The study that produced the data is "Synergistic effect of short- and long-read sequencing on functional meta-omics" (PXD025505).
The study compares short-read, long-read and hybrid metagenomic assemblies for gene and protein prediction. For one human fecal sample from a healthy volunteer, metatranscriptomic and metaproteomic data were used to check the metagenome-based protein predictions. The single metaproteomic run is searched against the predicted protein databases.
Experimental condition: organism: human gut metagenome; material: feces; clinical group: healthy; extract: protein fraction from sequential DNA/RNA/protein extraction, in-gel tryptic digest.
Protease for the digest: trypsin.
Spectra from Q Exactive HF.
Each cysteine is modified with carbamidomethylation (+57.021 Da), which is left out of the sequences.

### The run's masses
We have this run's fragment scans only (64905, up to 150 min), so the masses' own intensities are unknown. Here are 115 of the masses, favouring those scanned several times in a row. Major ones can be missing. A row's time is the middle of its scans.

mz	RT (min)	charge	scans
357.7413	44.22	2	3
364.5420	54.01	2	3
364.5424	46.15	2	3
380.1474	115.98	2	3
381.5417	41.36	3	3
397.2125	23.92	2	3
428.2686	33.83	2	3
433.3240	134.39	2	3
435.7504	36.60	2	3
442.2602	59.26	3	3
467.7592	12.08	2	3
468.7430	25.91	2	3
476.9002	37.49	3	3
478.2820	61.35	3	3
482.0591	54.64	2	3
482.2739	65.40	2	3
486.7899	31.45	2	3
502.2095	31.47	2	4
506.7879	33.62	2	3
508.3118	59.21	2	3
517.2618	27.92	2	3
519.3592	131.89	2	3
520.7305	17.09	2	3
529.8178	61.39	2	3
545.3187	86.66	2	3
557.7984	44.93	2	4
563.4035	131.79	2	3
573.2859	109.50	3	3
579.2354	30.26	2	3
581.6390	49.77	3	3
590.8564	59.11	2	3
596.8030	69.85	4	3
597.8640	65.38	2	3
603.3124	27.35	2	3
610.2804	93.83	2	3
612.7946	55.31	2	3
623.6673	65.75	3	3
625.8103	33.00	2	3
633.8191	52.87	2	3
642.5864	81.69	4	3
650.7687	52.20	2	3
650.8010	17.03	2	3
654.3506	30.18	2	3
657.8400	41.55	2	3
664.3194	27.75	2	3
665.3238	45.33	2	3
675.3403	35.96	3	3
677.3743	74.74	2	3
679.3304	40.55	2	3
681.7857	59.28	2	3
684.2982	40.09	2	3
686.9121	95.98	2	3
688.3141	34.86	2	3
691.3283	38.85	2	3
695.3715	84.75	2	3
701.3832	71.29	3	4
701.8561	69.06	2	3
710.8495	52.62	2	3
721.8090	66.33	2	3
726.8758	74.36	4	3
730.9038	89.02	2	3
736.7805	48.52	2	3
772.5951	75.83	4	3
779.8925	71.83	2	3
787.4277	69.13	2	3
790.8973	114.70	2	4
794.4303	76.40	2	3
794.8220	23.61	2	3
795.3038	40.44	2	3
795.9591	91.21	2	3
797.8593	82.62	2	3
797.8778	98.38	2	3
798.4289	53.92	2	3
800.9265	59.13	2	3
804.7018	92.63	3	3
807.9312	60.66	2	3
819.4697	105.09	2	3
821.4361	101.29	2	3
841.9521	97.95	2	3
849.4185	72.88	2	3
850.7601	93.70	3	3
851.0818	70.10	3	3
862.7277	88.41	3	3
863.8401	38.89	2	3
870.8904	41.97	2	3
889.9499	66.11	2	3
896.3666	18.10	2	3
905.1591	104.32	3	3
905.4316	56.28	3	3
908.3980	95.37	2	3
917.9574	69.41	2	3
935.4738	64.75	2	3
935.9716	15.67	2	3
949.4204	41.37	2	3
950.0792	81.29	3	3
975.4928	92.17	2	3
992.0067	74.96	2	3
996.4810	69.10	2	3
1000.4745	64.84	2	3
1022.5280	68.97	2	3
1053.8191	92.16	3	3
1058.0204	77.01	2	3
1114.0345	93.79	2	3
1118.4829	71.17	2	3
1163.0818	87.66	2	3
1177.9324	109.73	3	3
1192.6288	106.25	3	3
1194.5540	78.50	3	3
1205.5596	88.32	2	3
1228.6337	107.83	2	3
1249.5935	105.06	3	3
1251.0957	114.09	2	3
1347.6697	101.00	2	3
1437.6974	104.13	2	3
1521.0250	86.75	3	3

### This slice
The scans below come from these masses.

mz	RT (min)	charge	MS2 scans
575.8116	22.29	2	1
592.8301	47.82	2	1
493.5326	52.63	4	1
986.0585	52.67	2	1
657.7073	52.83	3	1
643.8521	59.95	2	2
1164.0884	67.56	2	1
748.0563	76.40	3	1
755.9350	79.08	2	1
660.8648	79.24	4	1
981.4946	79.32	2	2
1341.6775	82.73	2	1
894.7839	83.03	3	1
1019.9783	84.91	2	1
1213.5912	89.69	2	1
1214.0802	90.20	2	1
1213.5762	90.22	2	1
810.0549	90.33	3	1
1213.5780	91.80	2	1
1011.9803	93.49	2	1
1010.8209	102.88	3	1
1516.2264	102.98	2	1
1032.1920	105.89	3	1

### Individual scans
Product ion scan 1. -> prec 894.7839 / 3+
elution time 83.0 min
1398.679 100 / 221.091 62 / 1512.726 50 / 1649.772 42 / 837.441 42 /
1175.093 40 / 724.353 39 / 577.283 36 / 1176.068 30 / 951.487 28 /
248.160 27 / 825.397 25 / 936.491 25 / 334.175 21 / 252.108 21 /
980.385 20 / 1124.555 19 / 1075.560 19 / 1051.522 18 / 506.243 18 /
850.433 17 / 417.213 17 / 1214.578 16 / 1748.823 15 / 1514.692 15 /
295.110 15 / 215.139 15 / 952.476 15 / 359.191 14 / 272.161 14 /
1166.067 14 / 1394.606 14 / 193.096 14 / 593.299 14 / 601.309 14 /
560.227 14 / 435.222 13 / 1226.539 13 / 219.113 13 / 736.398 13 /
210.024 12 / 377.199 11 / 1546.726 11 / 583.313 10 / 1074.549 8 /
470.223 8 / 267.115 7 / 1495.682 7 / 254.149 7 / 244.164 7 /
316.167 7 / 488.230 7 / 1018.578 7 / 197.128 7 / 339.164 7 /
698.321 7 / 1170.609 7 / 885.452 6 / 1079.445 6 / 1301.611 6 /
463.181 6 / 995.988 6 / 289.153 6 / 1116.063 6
Proposed sequence: YGITGVTEIVHNPSYDVLFAEETK
How sure: confident, 99%
Ions assigned: 1398.68 (y12); 221.09 (b2); 1512.73 (y13); 1649.77 (y14); 837.44 (y7); 1175.09 (y21^2+); 724.35 (y6); 577.28 (y5); 248.16 (y2); 825.40 (y14^2+); 936.49 (y8); 334.18 (b3); 252.11 (int. HN); 1124.56 (y20^2+); 1051.52 (y9); 506.24 (y4); 417.21 (b4-H2O); 1214.58 (y10); 1748.82 (y15); 215.14 (int. IT); 359.19 (y3-H2O); 272.16 (int. GIT); 1166.07 (y21-H2O^2+); 193.10 (a2); 435.22 (b4); 219.11 (int. FA); 377.20 (y3); 1495.68 (y13-NH3); 254.15 (int. GIT-H2O); 316.17 (b3-H2O); 488.23 (y4-H2O); 197.13 (int. IT-H2O); 1170.61 (b11); 1301.61 (y11); 463.18 (int. PSYD); 995.99 (y17^2+); 1116.06 (y20-NH3^2+)

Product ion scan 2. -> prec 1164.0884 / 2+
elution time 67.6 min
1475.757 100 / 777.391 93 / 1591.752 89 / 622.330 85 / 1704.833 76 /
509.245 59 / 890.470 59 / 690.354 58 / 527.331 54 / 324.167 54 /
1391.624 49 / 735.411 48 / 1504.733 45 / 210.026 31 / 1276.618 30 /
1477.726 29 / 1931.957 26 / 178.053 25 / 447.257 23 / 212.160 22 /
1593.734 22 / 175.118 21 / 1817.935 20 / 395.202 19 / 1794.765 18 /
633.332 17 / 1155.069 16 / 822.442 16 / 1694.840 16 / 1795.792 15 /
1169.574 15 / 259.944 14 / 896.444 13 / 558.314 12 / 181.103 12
Proposed sequence: VSHANILSIDTTEAESMPGVVR picked at isotope +1
How sure: fairly confident, 90%
Ions assigned: 1591.75 (y15); 622.33 (b6); 1704.83 (y16); 509.25 (b5); 527.33 (y5); 324.17 (b3); 1391.62 (y13); 735.41 (b7); 1504.73 (y14); 1276.62 (y12); 1931.96 (y18); 175.12 (y1); 1817.94 (y17); 395.20 (b4); 1155.07 (precursor-NH3^2+); 822.44 (b8)

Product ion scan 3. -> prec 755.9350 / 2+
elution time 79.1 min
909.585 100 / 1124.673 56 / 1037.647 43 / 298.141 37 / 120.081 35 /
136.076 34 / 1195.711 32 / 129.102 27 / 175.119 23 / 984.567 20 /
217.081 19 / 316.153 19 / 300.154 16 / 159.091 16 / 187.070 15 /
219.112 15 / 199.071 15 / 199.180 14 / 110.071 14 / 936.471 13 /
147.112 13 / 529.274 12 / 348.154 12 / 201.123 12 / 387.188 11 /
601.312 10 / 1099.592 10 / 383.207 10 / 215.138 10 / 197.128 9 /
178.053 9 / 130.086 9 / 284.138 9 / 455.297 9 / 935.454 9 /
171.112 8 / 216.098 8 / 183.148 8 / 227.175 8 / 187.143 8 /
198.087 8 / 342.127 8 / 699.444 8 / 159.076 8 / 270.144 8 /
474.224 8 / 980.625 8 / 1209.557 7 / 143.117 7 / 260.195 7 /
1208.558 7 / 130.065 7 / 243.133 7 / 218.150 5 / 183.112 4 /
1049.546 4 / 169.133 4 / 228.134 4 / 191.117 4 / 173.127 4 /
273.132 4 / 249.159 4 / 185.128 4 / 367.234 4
Proposed sequence: DTVASGAPINAILLR
How sure: confident, 99%
Ions assigned: 909.59 (y8); 1124.67 (y11); 1037.65 (y10); 298.14 (b3-H2O); 1195.71 (y12); 175.12 (y1); 217.08 (b2); 316.15 (b3); 199.07 (b2-H2O); 199.18 (int. IL-CO); 201.12 (int. TV); 387.19 (b4); 455.30 (y8^2+); 171.11 (int. VA); 216.10 (int. ASG); 227.18 (int. IL); 198.09 (int. ASG-H2O); 699.44 (y6); 159.08 (int. AS); 474.22 (b5); 980.63 (y9); 143.12 (int. VA-CO); 183.11 (int. TV-H2O); 228.13 (int. IN); 173.13 (int. TV-CO); 185.13 (int. AI)

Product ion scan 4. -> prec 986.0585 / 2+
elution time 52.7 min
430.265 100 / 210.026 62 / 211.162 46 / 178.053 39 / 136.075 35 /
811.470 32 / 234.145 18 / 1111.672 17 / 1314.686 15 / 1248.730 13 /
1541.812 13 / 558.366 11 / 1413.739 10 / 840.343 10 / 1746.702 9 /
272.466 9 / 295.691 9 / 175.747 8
Proposed sequence: VSYPIYHINNIVKPVSK
How sure: fairly confident, 90%
Ions assigned: 430.27 (y4); 136.08 (Imm-Y); 811.47 (y14^2+); 234.15 (y2); 1111.67 (y10); 1314.69 (b11); 1248.73 (y11); 558.37 (y5); 1413.74 (b12)

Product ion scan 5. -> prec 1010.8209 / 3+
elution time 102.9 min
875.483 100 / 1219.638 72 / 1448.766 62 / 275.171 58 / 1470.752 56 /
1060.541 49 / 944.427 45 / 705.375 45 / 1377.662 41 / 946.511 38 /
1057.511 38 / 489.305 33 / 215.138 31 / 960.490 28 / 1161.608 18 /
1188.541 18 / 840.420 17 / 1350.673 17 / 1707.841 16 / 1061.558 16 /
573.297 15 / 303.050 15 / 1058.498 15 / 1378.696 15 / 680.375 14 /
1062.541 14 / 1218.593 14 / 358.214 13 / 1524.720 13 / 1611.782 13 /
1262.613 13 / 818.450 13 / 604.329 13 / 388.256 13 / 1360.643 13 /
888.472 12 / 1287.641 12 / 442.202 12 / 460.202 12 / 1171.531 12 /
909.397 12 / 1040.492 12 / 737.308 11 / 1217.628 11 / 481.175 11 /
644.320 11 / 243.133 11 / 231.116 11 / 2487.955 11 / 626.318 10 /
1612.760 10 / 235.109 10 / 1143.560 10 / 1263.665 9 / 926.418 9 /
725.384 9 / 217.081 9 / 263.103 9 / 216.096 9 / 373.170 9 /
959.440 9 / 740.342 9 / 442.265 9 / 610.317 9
Proposed sequence: TVGSDIANGEIMVMSFDTTNAGLTDTLAGK picked at isotope +1
How sure: confident, 98%
Ions assigned: 875.48 (y9); 275.17 (y3); 944.43 (b10); 705.38 (y7); 1377.66 (y14); 946.51 (y10); 1057.51 (b11); 489.31 (y5); 215.14 (int. LT); 1161.61 (y12); 1188.54 (b12); 573.30 (b6); 1611.78 (y16); 818.45 (y8); 604.33 (y6); 388.26 (y4); 1360.64 (y14-NH3); 1287.64 (b13); 460.20 (b5); 1171.53 (b12-NH3); 1040.49 (b11-NH3); 481.18 (int. MSFD); 644.32 (b7); 243.13 (int. EI); 231.12 (int. MV); 626.32 (b7-H2O); 926.42 (b10-H2O); 217.08 (int. DT); 263.10 (int. FD); 216.10 (int. TN); 373.17 (int. GSDI)

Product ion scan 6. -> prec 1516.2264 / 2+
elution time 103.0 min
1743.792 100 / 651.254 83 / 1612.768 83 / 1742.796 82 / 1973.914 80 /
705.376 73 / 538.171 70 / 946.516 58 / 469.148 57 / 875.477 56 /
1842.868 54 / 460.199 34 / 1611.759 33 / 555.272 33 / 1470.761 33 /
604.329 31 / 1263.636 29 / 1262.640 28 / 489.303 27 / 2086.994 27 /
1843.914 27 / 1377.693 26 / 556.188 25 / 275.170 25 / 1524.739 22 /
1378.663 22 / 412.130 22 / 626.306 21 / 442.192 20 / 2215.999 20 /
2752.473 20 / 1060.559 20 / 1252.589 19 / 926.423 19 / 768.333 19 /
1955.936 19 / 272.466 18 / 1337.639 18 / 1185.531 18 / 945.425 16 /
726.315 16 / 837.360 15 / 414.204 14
Proposed sequence: TVGSDIANGEIMVMSFDTTN[Deamidated]AGLTDTLAGK picked at isotope +1
How sure: fairly confident, 90%
Ions assigned: 1743.79 (y17); 1612.77 (y16); 1973.91 (y19); 705.38 (y7); 946.52 (y10); 875.48 (y9); 1842.87 (y18); 460.20 (b5); 555.27 (b6-H2O); 604.33 (y6); 1263.64 (y13); 489.30 (y5); 2086.99 (y20); 275.17 (y3); 1378.66 (y14); 626.31 (b7-H2O); 442.19 (b5-H2O); 926.42 (b10-H2O); 1185.53 (y23-NH3^2+)

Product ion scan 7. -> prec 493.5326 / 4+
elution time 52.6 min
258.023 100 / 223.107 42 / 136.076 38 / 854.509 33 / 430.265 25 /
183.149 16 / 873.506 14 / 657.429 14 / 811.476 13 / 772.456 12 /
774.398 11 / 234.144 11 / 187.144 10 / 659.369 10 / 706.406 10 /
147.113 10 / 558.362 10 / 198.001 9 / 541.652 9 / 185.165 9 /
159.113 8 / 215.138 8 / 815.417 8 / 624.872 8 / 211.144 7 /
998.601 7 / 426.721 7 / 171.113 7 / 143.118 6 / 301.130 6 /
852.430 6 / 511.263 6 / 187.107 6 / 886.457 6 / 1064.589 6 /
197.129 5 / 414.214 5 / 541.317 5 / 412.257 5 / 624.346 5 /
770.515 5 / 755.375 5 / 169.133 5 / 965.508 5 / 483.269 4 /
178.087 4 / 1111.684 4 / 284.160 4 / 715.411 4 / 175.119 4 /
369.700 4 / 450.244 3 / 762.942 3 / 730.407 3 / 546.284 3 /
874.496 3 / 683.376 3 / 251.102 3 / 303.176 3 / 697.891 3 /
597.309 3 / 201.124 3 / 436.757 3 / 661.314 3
Same neutral mass as scan 4, at another charge and at about the same time. Recurring here: scan 4's y2, y4, y5, y10 and y14^2+.
Proposed sequence: VSYPIYHINNIVKPVSK
How sure: confident, 99%
Ions assigned: 136.08 (Imm-Y); 430.27 (y4); 657.43 (y6); 811.48 (y14^2+); 234.14 (y2); 706.41 (y12^2+); 147.11 (y1); 558.36 (y5); 541.65 (y14^3+ M+1); 159.11 (a2); 624.87 (y11^2+); 998.60 (y9); 511.26 (int. PIYH); 187.11 (b2); 414.21 (int. IYH); 541.32 (y14^3+); 412.26 (y4-H2O); 624.35 (int. PIYHI); 770.52 (y7); 1111.68 (y10); 284.16 (int. PVS); 762.94 (y13^2+); 697.89 (y12-NH3^2+)

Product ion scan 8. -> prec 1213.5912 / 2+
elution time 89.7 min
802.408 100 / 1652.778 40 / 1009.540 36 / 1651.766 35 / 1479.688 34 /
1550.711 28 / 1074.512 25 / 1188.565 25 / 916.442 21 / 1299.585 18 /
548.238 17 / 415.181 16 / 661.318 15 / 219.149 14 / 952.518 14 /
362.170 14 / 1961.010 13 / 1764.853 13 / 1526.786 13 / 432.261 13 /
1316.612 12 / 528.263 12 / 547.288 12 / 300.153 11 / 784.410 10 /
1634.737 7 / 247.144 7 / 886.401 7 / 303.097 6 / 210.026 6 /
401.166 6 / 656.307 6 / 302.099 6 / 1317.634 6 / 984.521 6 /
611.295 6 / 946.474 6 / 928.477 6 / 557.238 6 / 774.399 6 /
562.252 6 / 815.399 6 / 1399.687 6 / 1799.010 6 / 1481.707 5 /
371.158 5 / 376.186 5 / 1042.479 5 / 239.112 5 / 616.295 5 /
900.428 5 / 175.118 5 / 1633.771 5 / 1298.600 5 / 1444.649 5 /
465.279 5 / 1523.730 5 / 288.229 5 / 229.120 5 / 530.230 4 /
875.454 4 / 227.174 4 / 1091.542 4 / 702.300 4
Proposed sequence: FVDADLLTAYQNGTNPGTDWVK picked at isotope +1
How sure: confident, 99%
Ions assigned: 802.41 (y7); 1652.78 (y15 M+1); 1651.77 (y15); 1479.69 (y13); 1550.71 (y14); 1074.51 (y10); 1188.57 (y11); 916.44 (y8); 1299.59 (y12-NH3); 548.24 (b5); 415.18 (int. DADL); 661.32 (b6); 219.15 (a2); 362.17 (b3); 1764.85 (y16); 432.26 (y3); 1316.61 (y12); 547.29 (y4); 300.15 (int. ADL); 784.41 (y7-H2O); 1634.74 (y15-NH3); 247.14 (b2); 401.17 (int. VDAD); 656.31 (int. PGTDWV); 302.10 (int. DAD); 946.47 (b9); 928.48 (b9-H2O); 557.24 (int. PGTDW); 774.40 (b7); 371.16 (int. PGTD); 1633.77 (y15-H2O); 1298.60 (y12-H2O); 229.12 (int. DL); 530.23 (b5-H2O); 875.45 (b8); 227.17 (int. LL); 1091.54 (b10-H2O)

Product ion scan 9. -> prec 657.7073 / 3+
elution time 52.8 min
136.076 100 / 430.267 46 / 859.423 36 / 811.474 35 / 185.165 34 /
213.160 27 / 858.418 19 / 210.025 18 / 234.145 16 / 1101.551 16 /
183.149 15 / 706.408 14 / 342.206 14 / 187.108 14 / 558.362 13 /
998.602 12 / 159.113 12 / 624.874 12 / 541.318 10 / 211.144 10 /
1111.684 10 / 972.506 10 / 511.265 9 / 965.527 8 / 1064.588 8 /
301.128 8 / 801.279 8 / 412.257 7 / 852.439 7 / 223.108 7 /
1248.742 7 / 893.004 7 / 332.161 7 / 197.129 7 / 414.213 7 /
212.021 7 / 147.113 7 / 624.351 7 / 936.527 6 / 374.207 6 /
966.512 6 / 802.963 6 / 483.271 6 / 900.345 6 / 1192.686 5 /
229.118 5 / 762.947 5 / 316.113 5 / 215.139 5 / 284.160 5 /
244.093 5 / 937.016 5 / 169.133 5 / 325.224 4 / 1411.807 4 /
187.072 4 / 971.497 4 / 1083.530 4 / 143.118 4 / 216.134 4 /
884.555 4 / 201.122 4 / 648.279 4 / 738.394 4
Same neutral mass as scan 7, in a different charge state and at about the same time. Recurring here: that scan's y5, y9, y10, y11^2+, y12^2+, y13^2+, y14^2+ and y14^3+.
Proposed sequence: VSYPIYHINNIVKPVSK
How sure: confident, 99%
Ions assigned: 136.08 (Imm-Y); 430.27 (y4); 811.47 (y14^2+); 185.17 (int. IV-CO); 213.16 (int. IV); 234.15 (y2); 183.15 (int. PI-CO); 706.41 (y12^2+); 187.11 (b2); 558.36 (y5); 998.60 (y9); 159.11 (a2); 624.87 (y11^2+); 541.32 (y14^3+); 211.14 (int. PI); 1111.68 (y10); 511.27 (int. PIYH); 301.13 (int. YH); 412.26 (y4-H2O); 1248.74 (y11); 893.00 (y15^2+); 332.16 (b3-H2O); 197.13 (int. PV); 414.21 (int. IYH); 147.11 (y1); 624.35 (int. PIYHI); 936.53 (y16^2+); 374.21 (int. YPI); 802.96 (y14-NH3^2+); 762.95 (y13^2+); 284.16 (int. PVS); 169.13 (int. PV-CO); 325.22 (int. VKP); 1411.81 (y12); 216.13 (y2-H2O); 884.56 (y8); 738.39 (int. PIYHIN)

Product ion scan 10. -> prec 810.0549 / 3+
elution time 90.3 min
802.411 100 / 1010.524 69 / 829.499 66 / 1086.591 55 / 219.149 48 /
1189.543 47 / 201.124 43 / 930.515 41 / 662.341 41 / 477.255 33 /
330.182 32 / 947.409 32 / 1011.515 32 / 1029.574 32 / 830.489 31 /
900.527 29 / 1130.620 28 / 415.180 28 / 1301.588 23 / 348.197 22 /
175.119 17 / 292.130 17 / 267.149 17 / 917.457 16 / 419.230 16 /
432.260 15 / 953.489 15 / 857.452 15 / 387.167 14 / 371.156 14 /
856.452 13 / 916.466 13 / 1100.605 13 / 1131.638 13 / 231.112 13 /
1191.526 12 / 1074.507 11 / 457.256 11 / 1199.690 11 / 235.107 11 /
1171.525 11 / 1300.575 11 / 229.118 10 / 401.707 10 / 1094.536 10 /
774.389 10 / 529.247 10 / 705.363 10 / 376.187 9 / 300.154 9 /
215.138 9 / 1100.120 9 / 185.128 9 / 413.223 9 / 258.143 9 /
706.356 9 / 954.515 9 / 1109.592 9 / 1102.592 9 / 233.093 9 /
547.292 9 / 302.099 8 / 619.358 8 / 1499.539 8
Proposed sequence: FVDADLLTAYQN[Deamidated]GTNPGTDWVK picked at isotope +2
How sure: leaning, 75%
Ions assigned: 802.41 (y7); 219.15 (a2); 1189.54 (y11); 415.18 (int. DADL); 1301.59 (y12-NH3 M+1); 432.26 (y3); 857.45 (b8-H2O); 371.16 (int. PGTD); 916.47 (y8); 1074.51 (y10); 1171.53 (y11-H2O); 1300.58 (y12-NH3); 401.71 (y7^2+); 774.39 (b7); 529.25 (y10-NH3^2+); 705.36 (y6); 300.15 (int. ADL); 547.29 (y4); 302.10 (int. DAD)

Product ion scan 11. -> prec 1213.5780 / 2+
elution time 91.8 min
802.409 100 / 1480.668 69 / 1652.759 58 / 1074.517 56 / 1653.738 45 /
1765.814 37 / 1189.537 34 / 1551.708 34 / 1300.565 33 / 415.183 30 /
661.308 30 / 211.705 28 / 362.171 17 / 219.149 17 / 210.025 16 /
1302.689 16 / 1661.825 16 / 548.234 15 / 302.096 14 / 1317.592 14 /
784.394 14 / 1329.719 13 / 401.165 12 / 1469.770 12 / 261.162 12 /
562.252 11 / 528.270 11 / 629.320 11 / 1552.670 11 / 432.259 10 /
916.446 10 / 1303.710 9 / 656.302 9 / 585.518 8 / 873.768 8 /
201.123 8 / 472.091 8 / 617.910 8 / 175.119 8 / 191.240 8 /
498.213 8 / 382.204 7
Proposed sequence: FVDADLLTAYQN[Deamidated]GTNPGTDWVK
How sure: confident, 99%
Ions assigned: 802.41 (y7); 1480.67 (y13); 1652.76 (y15); 1074.52 (y10); 1765.81 (y16); 1189.54 (y11); 1551.71 (y14); 1300.57 (y12-NH3); 415.18 (int. DADL); 661.31 (b6); 362.17 (b3); 219.15 (a2); 548.23 (b5); 302.10 (int. DAD); 1317.59 (y12); 784.39 (y7-H2O); 401.17 (int. VDAD); 432.26 (y3); 916.45 (y8); 656.30 (int. PGTDWV)

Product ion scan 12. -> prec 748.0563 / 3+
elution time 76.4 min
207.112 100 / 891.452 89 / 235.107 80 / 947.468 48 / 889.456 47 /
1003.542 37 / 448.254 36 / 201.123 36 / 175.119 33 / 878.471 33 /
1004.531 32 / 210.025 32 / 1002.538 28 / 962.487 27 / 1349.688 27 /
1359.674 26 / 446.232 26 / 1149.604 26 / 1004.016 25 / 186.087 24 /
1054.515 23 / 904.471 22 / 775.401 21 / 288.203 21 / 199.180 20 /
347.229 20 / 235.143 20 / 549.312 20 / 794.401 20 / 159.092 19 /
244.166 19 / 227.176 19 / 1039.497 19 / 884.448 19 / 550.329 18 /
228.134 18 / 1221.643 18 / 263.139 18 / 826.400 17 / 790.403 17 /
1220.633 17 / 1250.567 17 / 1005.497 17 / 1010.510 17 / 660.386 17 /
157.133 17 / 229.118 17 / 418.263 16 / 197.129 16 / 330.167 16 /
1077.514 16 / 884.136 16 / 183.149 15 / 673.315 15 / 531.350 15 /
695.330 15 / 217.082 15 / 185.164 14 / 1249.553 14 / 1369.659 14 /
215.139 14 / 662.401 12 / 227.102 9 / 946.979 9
Proposed sequence: IHVGAALTDLGDDAPEDYIVR picked at isotope +2
How sure: fairly confident, 90%
Ions assigned: 891.45 (y7); 175.12 (y1); 878.47 (b9); 962.49 (y8); 1349.69 (b14); 446.23 (y7^2+); 549.31 (b6); 794.40 (y6); 550.33 (y4); 228.13 (int. VGA); 330.17 (int. LTD); 1077.51 (y9); 673.32 (y12-NH3^2+); 1249.55 (y11); 662.40 (b7)

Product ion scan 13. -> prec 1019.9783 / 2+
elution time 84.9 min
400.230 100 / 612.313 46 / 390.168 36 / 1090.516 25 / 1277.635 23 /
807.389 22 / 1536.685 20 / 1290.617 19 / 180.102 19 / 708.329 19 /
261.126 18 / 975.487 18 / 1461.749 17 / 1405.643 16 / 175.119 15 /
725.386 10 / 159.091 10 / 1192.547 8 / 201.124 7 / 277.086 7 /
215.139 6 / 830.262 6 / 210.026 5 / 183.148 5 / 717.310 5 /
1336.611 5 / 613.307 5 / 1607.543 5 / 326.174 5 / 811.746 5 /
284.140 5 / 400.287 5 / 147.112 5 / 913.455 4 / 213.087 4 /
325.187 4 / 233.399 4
Proposed sequence: IM[Oxidation]ELMDTVDSYIPDPQR
How sure: confident, 99%
Ions assigned: 400.23 (y3); 612.31 (y5); 390.17 (b3); 1090.52 (y9); 1536.69 (y13); 1290.62 (y11); 261.13 (b2); 975.49 (y8); 1405.64 (y12); 175.12 (y1); 725.39 (y6); 201.12 (int. TV); 277.09 (int. M[Oxidation]E); 213.09 (int. PD)

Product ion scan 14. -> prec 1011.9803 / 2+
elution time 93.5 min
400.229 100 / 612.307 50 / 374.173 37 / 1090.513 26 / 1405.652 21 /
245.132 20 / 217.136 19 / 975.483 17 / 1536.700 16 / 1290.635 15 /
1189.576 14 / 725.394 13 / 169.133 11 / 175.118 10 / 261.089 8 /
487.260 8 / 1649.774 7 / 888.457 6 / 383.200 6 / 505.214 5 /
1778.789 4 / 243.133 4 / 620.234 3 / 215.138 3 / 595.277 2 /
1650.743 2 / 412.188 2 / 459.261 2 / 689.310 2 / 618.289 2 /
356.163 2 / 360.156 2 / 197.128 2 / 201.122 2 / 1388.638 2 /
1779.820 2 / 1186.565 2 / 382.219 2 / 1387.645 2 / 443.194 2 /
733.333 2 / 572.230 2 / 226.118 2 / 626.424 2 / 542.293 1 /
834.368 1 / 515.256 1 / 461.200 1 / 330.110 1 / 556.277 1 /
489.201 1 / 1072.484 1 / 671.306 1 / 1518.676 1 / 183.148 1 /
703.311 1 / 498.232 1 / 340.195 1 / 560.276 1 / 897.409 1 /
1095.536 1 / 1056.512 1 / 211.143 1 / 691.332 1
Against scan 13, this peptide measures about 16.00 Da lighter. Recurring here: that scan's y3, y5, y6, y8, y9, y11, y12 and y13. Moved by the same mass: that scan's b2 to 245.13, b3 to 374.17.
Proposed sequence: IMELMDTVDSYIPDPQR
How sure: confident, 99%
Ions assigned: 400.23 (y3); 612.31 (y5); 374.17 (b3); 1090.51 (y9); 1405.65 (y12); 245.13 (b2); 217.14 (a2); 975.48 (y8); 1536.70 (y13); 1290.64 (y11); 1189.58 (y10); 725.39 (y6); 175.12 (y1); 261.09 (int. ME); 487.26 (b4); 1649.77 (y14); 888.46 (y7); 383.20 (y3-NH3); 505.21 (int. MELM); 243.13 (int. EL); 215.14 (int. EL-CO); 595.28 (y5-NH3); 459.26 (a4); 618.29 (b5); 356.16 (b3-H2O); 360.16 (int. LMD); 201.12 (int. TV); 1388.64 (y12-NH3); 382.22 (y3-H2O); 1387.65 (y12-H2O); 733.33 (b6); 226.12 (int. PQ); 834.37 (b7); 515.26 (y4); 489.20 (int. ELMD); 1518.68 (y13-H2O); 183.15 (int. IP-CO); 498.23 (y4-NH3); 211.14 (int. IP)

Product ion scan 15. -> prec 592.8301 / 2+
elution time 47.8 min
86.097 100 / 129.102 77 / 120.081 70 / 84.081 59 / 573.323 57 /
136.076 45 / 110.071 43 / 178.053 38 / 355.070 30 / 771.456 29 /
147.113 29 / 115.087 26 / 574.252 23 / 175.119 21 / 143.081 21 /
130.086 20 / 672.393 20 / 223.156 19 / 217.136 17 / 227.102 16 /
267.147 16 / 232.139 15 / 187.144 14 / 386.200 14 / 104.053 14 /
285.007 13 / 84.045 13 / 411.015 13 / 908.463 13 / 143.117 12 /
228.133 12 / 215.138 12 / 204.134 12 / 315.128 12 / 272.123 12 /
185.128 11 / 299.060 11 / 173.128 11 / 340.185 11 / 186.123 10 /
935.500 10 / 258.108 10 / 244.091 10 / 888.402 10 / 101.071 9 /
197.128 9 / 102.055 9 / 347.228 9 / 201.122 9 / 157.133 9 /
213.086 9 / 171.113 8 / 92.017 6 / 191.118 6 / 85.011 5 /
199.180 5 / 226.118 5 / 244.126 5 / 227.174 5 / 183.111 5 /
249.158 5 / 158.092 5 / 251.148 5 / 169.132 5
Proposed sequence: AADGVVVPEISK
How sure: confident, 99%
Ions assigned: 86.10 (Imm-L/I); 129.10 (y1-H2O); 84.08 (Imm-K-NH3); 573.32 (y5); 771.46 (y7); 147.11 (y1); 115.09 (a2); 143.08 (b2); 130.09 (y1-NH3); 672.39 (y6); 84.05 (Imm-E-H2O); 315.13 (b4); 272.12 (int. DGV); 340.19 (int. PEI); 258.11 (b3); 244.09 (int. ADG); 102.06 (Imm-E); 347.23 (y3)

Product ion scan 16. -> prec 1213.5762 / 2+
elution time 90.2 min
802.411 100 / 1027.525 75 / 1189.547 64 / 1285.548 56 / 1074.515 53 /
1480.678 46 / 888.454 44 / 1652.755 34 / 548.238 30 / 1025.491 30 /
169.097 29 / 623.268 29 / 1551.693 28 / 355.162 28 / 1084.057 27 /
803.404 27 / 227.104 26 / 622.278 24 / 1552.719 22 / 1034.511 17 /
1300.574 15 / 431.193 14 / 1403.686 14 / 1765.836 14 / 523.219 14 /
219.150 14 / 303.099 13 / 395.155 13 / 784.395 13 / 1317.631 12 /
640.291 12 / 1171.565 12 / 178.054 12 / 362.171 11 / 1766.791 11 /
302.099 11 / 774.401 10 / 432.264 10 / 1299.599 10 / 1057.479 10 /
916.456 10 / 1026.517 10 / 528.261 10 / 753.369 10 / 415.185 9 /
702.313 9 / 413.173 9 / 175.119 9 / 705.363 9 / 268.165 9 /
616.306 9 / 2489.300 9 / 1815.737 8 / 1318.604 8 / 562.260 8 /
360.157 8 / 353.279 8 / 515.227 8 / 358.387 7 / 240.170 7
The same precursor as scan 11, but 2 min earlier. Recurring here: scan 11's y7, y8, y10, y11, y13, y14, y15 and y16.
Proposed sequence: FVDADLLTAYQN[Deamidated]GTNPGTDWVK
How sure: confident, 99%
Ions assigned: 802.41 (y7); 1189.55 (y11); 1074.52 (y10); 1480.68 (y13); 1652.76 (y15); 548.24 (b5); 1551.69 (y14); 1300.57 (y12-NH3); 1765.84 (y16); 219.15 (a2); 784.40 (y7-H2O); 1317.63 (y12); 362.17 (b3); 302.10 (int. DAD); 774.40 (b7); 432.26 (y3); 1299.60 (y12-H2O); 1057.48 (y10-NH3); 916.46 (y8); 415.19 (int. DADL); 705.36 (y6)

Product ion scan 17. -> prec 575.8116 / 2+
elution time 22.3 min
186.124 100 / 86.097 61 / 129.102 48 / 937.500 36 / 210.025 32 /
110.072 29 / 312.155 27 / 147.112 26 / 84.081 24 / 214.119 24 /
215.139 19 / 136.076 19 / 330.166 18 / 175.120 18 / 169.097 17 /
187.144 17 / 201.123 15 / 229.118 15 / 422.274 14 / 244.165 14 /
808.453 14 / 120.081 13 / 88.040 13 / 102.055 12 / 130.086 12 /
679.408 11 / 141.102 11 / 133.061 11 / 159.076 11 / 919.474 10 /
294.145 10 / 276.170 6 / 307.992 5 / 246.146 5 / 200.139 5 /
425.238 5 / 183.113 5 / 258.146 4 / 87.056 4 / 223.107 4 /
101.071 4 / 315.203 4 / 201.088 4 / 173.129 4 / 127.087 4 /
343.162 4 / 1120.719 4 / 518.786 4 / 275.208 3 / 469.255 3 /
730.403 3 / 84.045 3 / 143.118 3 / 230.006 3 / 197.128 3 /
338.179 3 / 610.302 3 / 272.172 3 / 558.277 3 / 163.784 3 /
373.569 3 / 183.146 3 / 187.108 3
Proposed sequence: NVEEGTVFKK
How sure: confident, 99%
Ions assigned: 186.12 (a2); 129.10 (y1-H2O); 937.50 (y8); 147.11 (y1); 84.08 (Imm-K-NH3); 214.12 (b2); 422.27 (y3); 808.45 (y7); 120.08 (Imm-F); 102.06 (Imm-E); 130.09 (y1-NH3); 679.41 (y6); 919.47 (y8-H2O); 258.15 (int. GTV); 87.06 (a1); 343.16 (b3); 518.79 (y9^2+); 275.21 (y2); 469.26 (y8^2+); 84.05 (Imm-E-H2O)

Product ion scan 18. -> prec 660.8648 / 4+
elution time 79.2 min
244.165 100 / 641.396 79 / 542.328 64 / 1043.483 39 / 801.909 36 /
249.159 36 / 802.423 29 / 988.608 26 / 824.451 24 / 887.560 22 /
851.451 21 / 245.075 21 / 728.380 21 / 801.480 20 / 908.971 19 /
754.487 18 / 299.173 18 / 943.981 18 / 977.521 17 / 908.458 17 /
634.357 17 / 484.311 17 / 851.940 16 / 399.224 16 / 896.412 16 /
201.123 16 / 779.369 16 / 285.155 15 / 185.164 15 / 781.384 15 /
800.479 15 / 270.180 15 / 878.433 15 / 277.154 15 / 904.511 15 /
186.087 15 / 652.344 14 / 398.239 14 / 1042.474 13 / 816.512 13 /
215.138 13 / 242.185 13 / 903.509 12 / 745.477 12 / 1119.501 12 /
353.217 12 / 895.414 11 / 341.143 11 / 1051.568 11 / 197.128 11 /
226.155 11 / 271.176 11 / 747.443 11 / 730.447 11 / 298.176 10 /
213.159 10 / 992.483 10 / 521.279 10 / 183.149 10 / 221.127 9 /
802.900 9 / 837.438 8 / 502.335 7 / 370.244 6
Proposed sequence: IKIEPNEPGKGYEFVNAIVGGAIPK
How sure: fairly confident, 90%
Ions assigned: 244.17 (y2); 641.40 (y7); 542.33 (y6); 801.91 (b14^2+); 824.45 (b7); 851.45 (b15^2+); 728.38 (b13^2+); 754.49 (y8); 299.17 (int. NAI); 943.98 (b17^2+); 908.46 (b16^2+); 484.31 (b4); 285.16 (int. VNA); 270.18 (int. IVG); 186.09 (int. GGA); 398.24 (int. VNAI); 242.19 (b2); 341.14 (int. EPN); 226.16 (y2-H2O)

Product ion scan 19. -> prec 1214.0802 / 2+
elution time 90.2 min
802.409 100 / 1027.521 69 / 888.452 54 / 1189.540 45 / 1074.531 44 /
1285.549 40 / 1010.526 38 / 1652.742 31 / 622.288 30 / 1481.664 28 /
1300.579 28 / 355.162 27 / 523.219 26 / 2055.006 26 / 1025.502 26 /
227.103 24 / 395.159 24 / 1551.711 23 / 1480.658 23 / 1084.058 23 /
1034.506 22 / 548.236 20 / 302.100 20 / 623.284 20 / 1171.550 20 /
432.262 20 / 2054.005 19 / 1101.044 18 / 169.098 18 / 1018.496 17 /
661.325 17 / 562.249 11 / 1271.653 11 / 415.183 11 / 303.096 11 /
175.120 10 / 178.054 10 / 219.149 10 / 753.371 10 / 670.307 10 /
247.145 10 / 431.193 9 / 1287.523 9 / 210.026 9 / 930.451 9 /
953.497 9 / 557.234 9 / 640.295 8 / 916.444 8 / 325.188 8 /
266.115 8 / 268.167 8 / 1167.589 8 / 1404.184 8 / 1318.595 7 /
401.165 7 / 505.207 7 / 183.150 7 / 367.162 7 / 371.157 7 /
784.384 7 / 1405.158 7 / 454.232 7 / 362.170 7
Proposed sequence: FVDADLLTAYQN[Deamidated]GTNPGTDWVK picked at isotope +1
How sure: fairly confident, 85%
Ions assigned: 802.41 (y7); 1189.54 (y11); 1074.53 (y10); 1652.74 (y15); 1481.66 (y13 M+1); 1300.58 (y12-NH3); 1551.71 (y14); 1480.66 (y13); 548.24 (b5); 302.10 (int. DAD); 1171.55 (y11-H2O); 432.26 (y3); 661.33 (b6); 415.18 (int. DADL); 219.15 (a2); 247.15 (b2); 557.23 (int. PGTDW); 916.44 (y8); 401.17 (int. VDAD); 371.16 (int. PGTD); 784.38 (y7-H2O); 362.17 (b3)

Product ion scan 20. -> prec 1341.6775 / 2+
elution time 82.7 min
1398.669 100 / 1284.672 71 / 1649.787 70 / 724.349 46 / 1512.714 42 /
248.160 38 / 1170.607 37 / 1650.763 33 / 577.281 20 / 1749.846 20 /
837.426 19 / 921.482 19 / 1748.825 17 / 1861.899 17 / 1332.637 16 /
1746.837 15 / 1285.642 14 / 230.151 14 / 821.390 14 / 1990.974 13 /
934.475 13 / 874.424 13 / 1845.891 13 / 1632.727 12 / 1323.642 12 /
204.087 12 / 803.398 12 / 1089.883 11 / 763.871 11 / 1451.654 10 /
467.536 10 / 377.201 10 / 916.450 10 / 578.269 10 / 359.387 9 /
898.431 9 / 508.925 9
The same neutral mass as scan 1, in a different charge state and at about the same time. Recurring here: scan 1's y3, y5, y6, y7, y12, y13, y14 and y15.
Proposed sequence: YGITGVTEIVHNPSYDVLFAEETK
How sure: confident, 99%
Ions assigned: 1398.67 (y12); 1284.67 (b12); 1649.79 (y14); 724.35 (y6); 1512.71 (y13); 248.16 (y2); 1170.61 (b11); 577.28 (y5); 837.43 (y7); 1748.83 (y15); 1861.90 (y16); 1332.64 (precursor-H2O^2+); 1746.84 (b16); 230.15 (y2-H2O); 821.39 (b8); 1990.97 (y17); 934.48 (b9); 1845.89 (b17); 1632.73 (y14-NH3); 803.40 (b8-H2O); 377.20 (y3)

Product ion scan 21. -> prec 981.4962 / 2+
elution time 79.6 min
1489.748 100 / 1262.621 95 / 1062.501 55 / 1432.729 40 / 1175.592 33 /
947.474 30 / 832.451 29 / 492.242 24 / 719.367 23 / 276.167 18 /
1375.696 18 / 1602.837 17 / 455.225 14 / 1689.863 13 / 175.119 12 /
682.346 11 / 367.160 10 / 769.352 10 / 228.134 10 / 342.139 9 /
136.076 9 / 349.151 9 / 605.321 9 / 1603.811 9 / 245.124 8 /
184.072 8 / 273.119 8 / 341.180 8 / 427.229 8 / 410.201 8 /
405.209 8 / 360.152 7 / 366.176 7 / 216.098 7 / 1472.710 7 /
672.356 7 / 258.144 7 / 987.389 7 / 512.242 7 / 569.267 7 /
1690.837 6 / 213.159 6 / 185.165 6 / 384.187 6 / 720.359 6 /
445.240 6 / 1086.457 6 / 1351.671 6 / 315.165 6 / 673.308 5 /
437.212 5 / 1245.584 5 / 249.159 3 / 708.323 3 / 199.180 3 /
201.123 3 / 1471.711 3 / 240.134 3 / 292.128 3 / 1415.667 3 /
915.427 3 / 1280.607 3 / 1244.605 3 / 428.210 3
Proposed sequence: GSGASLGGLSIDDINLSETR
How sure: confident, 99%
Ions assigned: 1489.75 (y14); 1262.62 (y11); 1062.50 (y9); 1432.73 (y13); 1175.59 (y10); 947.47 (y8); 832.45 (y7); 492.24 (y4); 719.37 (y6); 276.17 (y2); 1375.70 (y12); 1602.84 (y15); 455.23 (b6-H2O); 1689.86 (y16); 175.12 (y1); 682.35 (b9-H2O); 228.13 (int. IN); 342.14 (b5-H2O); 605.32 (y5); 245.12 (a4); 184.07 (b3-H2O); 273.12 (b4); 405.21 (y3); 360.15 (b5); 216.10 (int. SGA); 1472.71 (y14-NH3); 258.14 (int. SLG); 512.24 (b7-H2O); 569.27 (b8-H2O); 315.17 (int. NLS); 1245.58 (y11-NH3); 201.12 (int. SL); 240.13 (int. SLG-H2O); 1244.61 (y11-H2O)

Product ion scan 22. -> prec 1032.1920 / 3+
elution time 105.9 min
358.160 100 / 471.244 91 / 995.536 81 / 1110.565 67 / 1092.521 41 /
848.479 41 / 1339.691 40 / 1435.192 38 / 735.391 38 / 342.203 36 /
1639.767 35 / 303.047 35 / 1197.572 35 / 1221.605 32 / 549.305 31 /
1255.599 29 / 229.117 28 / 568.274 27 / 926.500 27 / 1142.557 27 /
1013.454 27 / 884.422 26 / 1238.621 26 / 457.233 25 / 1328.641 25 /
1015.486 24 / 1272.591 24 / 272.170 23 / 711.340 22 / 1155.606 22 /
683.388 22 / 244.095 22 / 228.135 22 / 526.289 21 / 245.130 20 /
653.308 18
Proposed sequence: LIDELVQVASEEKDNATQDFLWQFVR picked at isotope +1
How sure: confident, 98%
Ions assigned: 358.16 (int. IDE); 471.24 (b4); 995.54 (y7); 1110.57 (y8); 1092.52 (y18^2+); 848.48 (y6); 1339.69 (y10); 735.39 (y5); 342.20 (b3); 1639.77 (y13); 1197.57 (y20-NH3^2+); 1221.61 (y9-NH3); 549.31 (y4); 1255.60 (y21^2+); 229.12 (int. ID); 884.42 (y14^2+); 1238.62 (y9); 1328.64 (b23-NH3^2+); 683.39 (b6)

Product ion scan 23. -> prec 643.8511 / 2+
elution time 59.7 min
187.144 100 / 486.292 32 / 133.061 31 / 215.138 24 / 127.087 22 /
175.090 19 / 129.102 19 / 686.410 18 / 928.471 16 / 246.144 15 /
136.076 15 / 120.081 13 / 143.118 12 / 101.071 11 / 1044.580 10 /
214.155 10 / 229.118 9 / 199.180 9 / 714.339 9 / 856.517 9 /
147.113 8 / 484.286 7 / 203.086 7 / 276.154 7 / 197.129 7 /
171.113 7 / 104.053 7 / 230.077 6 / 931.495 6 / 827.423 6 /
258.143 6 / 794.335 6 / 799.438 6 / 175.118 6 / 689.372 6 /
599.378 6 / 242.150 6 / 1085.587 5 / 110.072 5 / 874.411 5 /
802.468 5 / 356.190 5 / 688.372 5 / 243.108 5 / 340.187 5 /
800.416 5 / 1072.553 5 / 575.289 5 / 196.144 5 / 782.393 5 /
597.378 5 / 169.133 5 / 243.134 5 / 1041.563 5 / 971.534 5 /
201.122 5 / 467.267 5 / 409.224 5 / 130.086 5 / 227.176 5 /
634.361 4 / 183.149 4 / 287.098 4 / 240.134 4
Proposed sequence: QNLTLEQLAEK
How sure: fairly confident, 90%
Ions assigned: 129.10 (y1-H2O); 101.07 (a1); 1044.58 (y9); 147.11 (y1); 276.15 (y2); 931.50 (y8); 827.42 (b7); 258.14 (y2-H2O); 356.19 (b3); 243.11 (b2); 130.09 (y1-NH3)

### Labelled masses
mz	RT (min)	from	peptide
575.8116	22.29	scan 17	NVEEGTVFKK
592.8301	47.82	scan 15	AADGVVVPEISK
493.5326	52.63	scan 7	VSYPIYHINNIVKPVSK
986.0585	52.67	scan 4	VSYPIYHINNIVKPVSK
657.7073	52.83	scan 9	VSYPIYHINNIVKPVSK
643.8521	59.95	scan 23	QNLTLEQLAEK
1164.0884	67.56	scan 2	VSHANILSIDTTEAESMPGVVR picked at isotope +1
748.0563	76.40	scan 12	IHVGAALTDLGDDAPEDYIVR picked at isotope +2
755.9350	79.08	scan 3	DTVASGAPINAILLR
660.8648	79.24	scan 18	IKIEPNEPGKGYEFVNAIVGGAIPK
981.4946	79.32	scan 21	GSGASLGGLSIDDINLSETR
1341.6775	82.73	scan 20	YGITGVTEIVHNPSYDVLFAEETK
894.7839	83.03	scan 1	YGITGVTEIVHNPSYDVLFAEETK
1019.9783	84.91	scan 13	IM[Oxidation]ELMDTVDSYIPDPQR
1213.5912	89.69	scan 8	FVDADLLTAYQNGTNPGTDWVK picked at isotope +1
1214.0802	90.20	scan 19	FVDADLLTAYQN[Deamidated]GTNPGTDWVK picked at isotope +1
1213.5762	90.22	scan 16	FVDADLLTAYQN[Deamidated]GTNPGTDWVK
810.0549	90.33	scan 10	FVDADLLTAYQN[Deamidated]GTNPGTDWVK picked at isotope +2 (uncertain)
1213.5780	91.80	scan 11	FVDADLLTAYQN[Deamidated]GTNPGTDWVK
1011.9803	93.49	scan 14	IMELMDTVDSYIPDPQR
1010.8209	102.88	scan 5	TVGSDIANGEIMVMSFDTTNAGLTDTLAGK picked at isotope +1
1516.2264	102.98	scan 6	TVGSDIANGEIMVMSFDTTN[Deamidated]AGLTDTLAGK picked at isotope +1
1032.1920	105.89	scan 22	LIDELVQVASEEKDNATQDFLWQFVR picked at isotope +1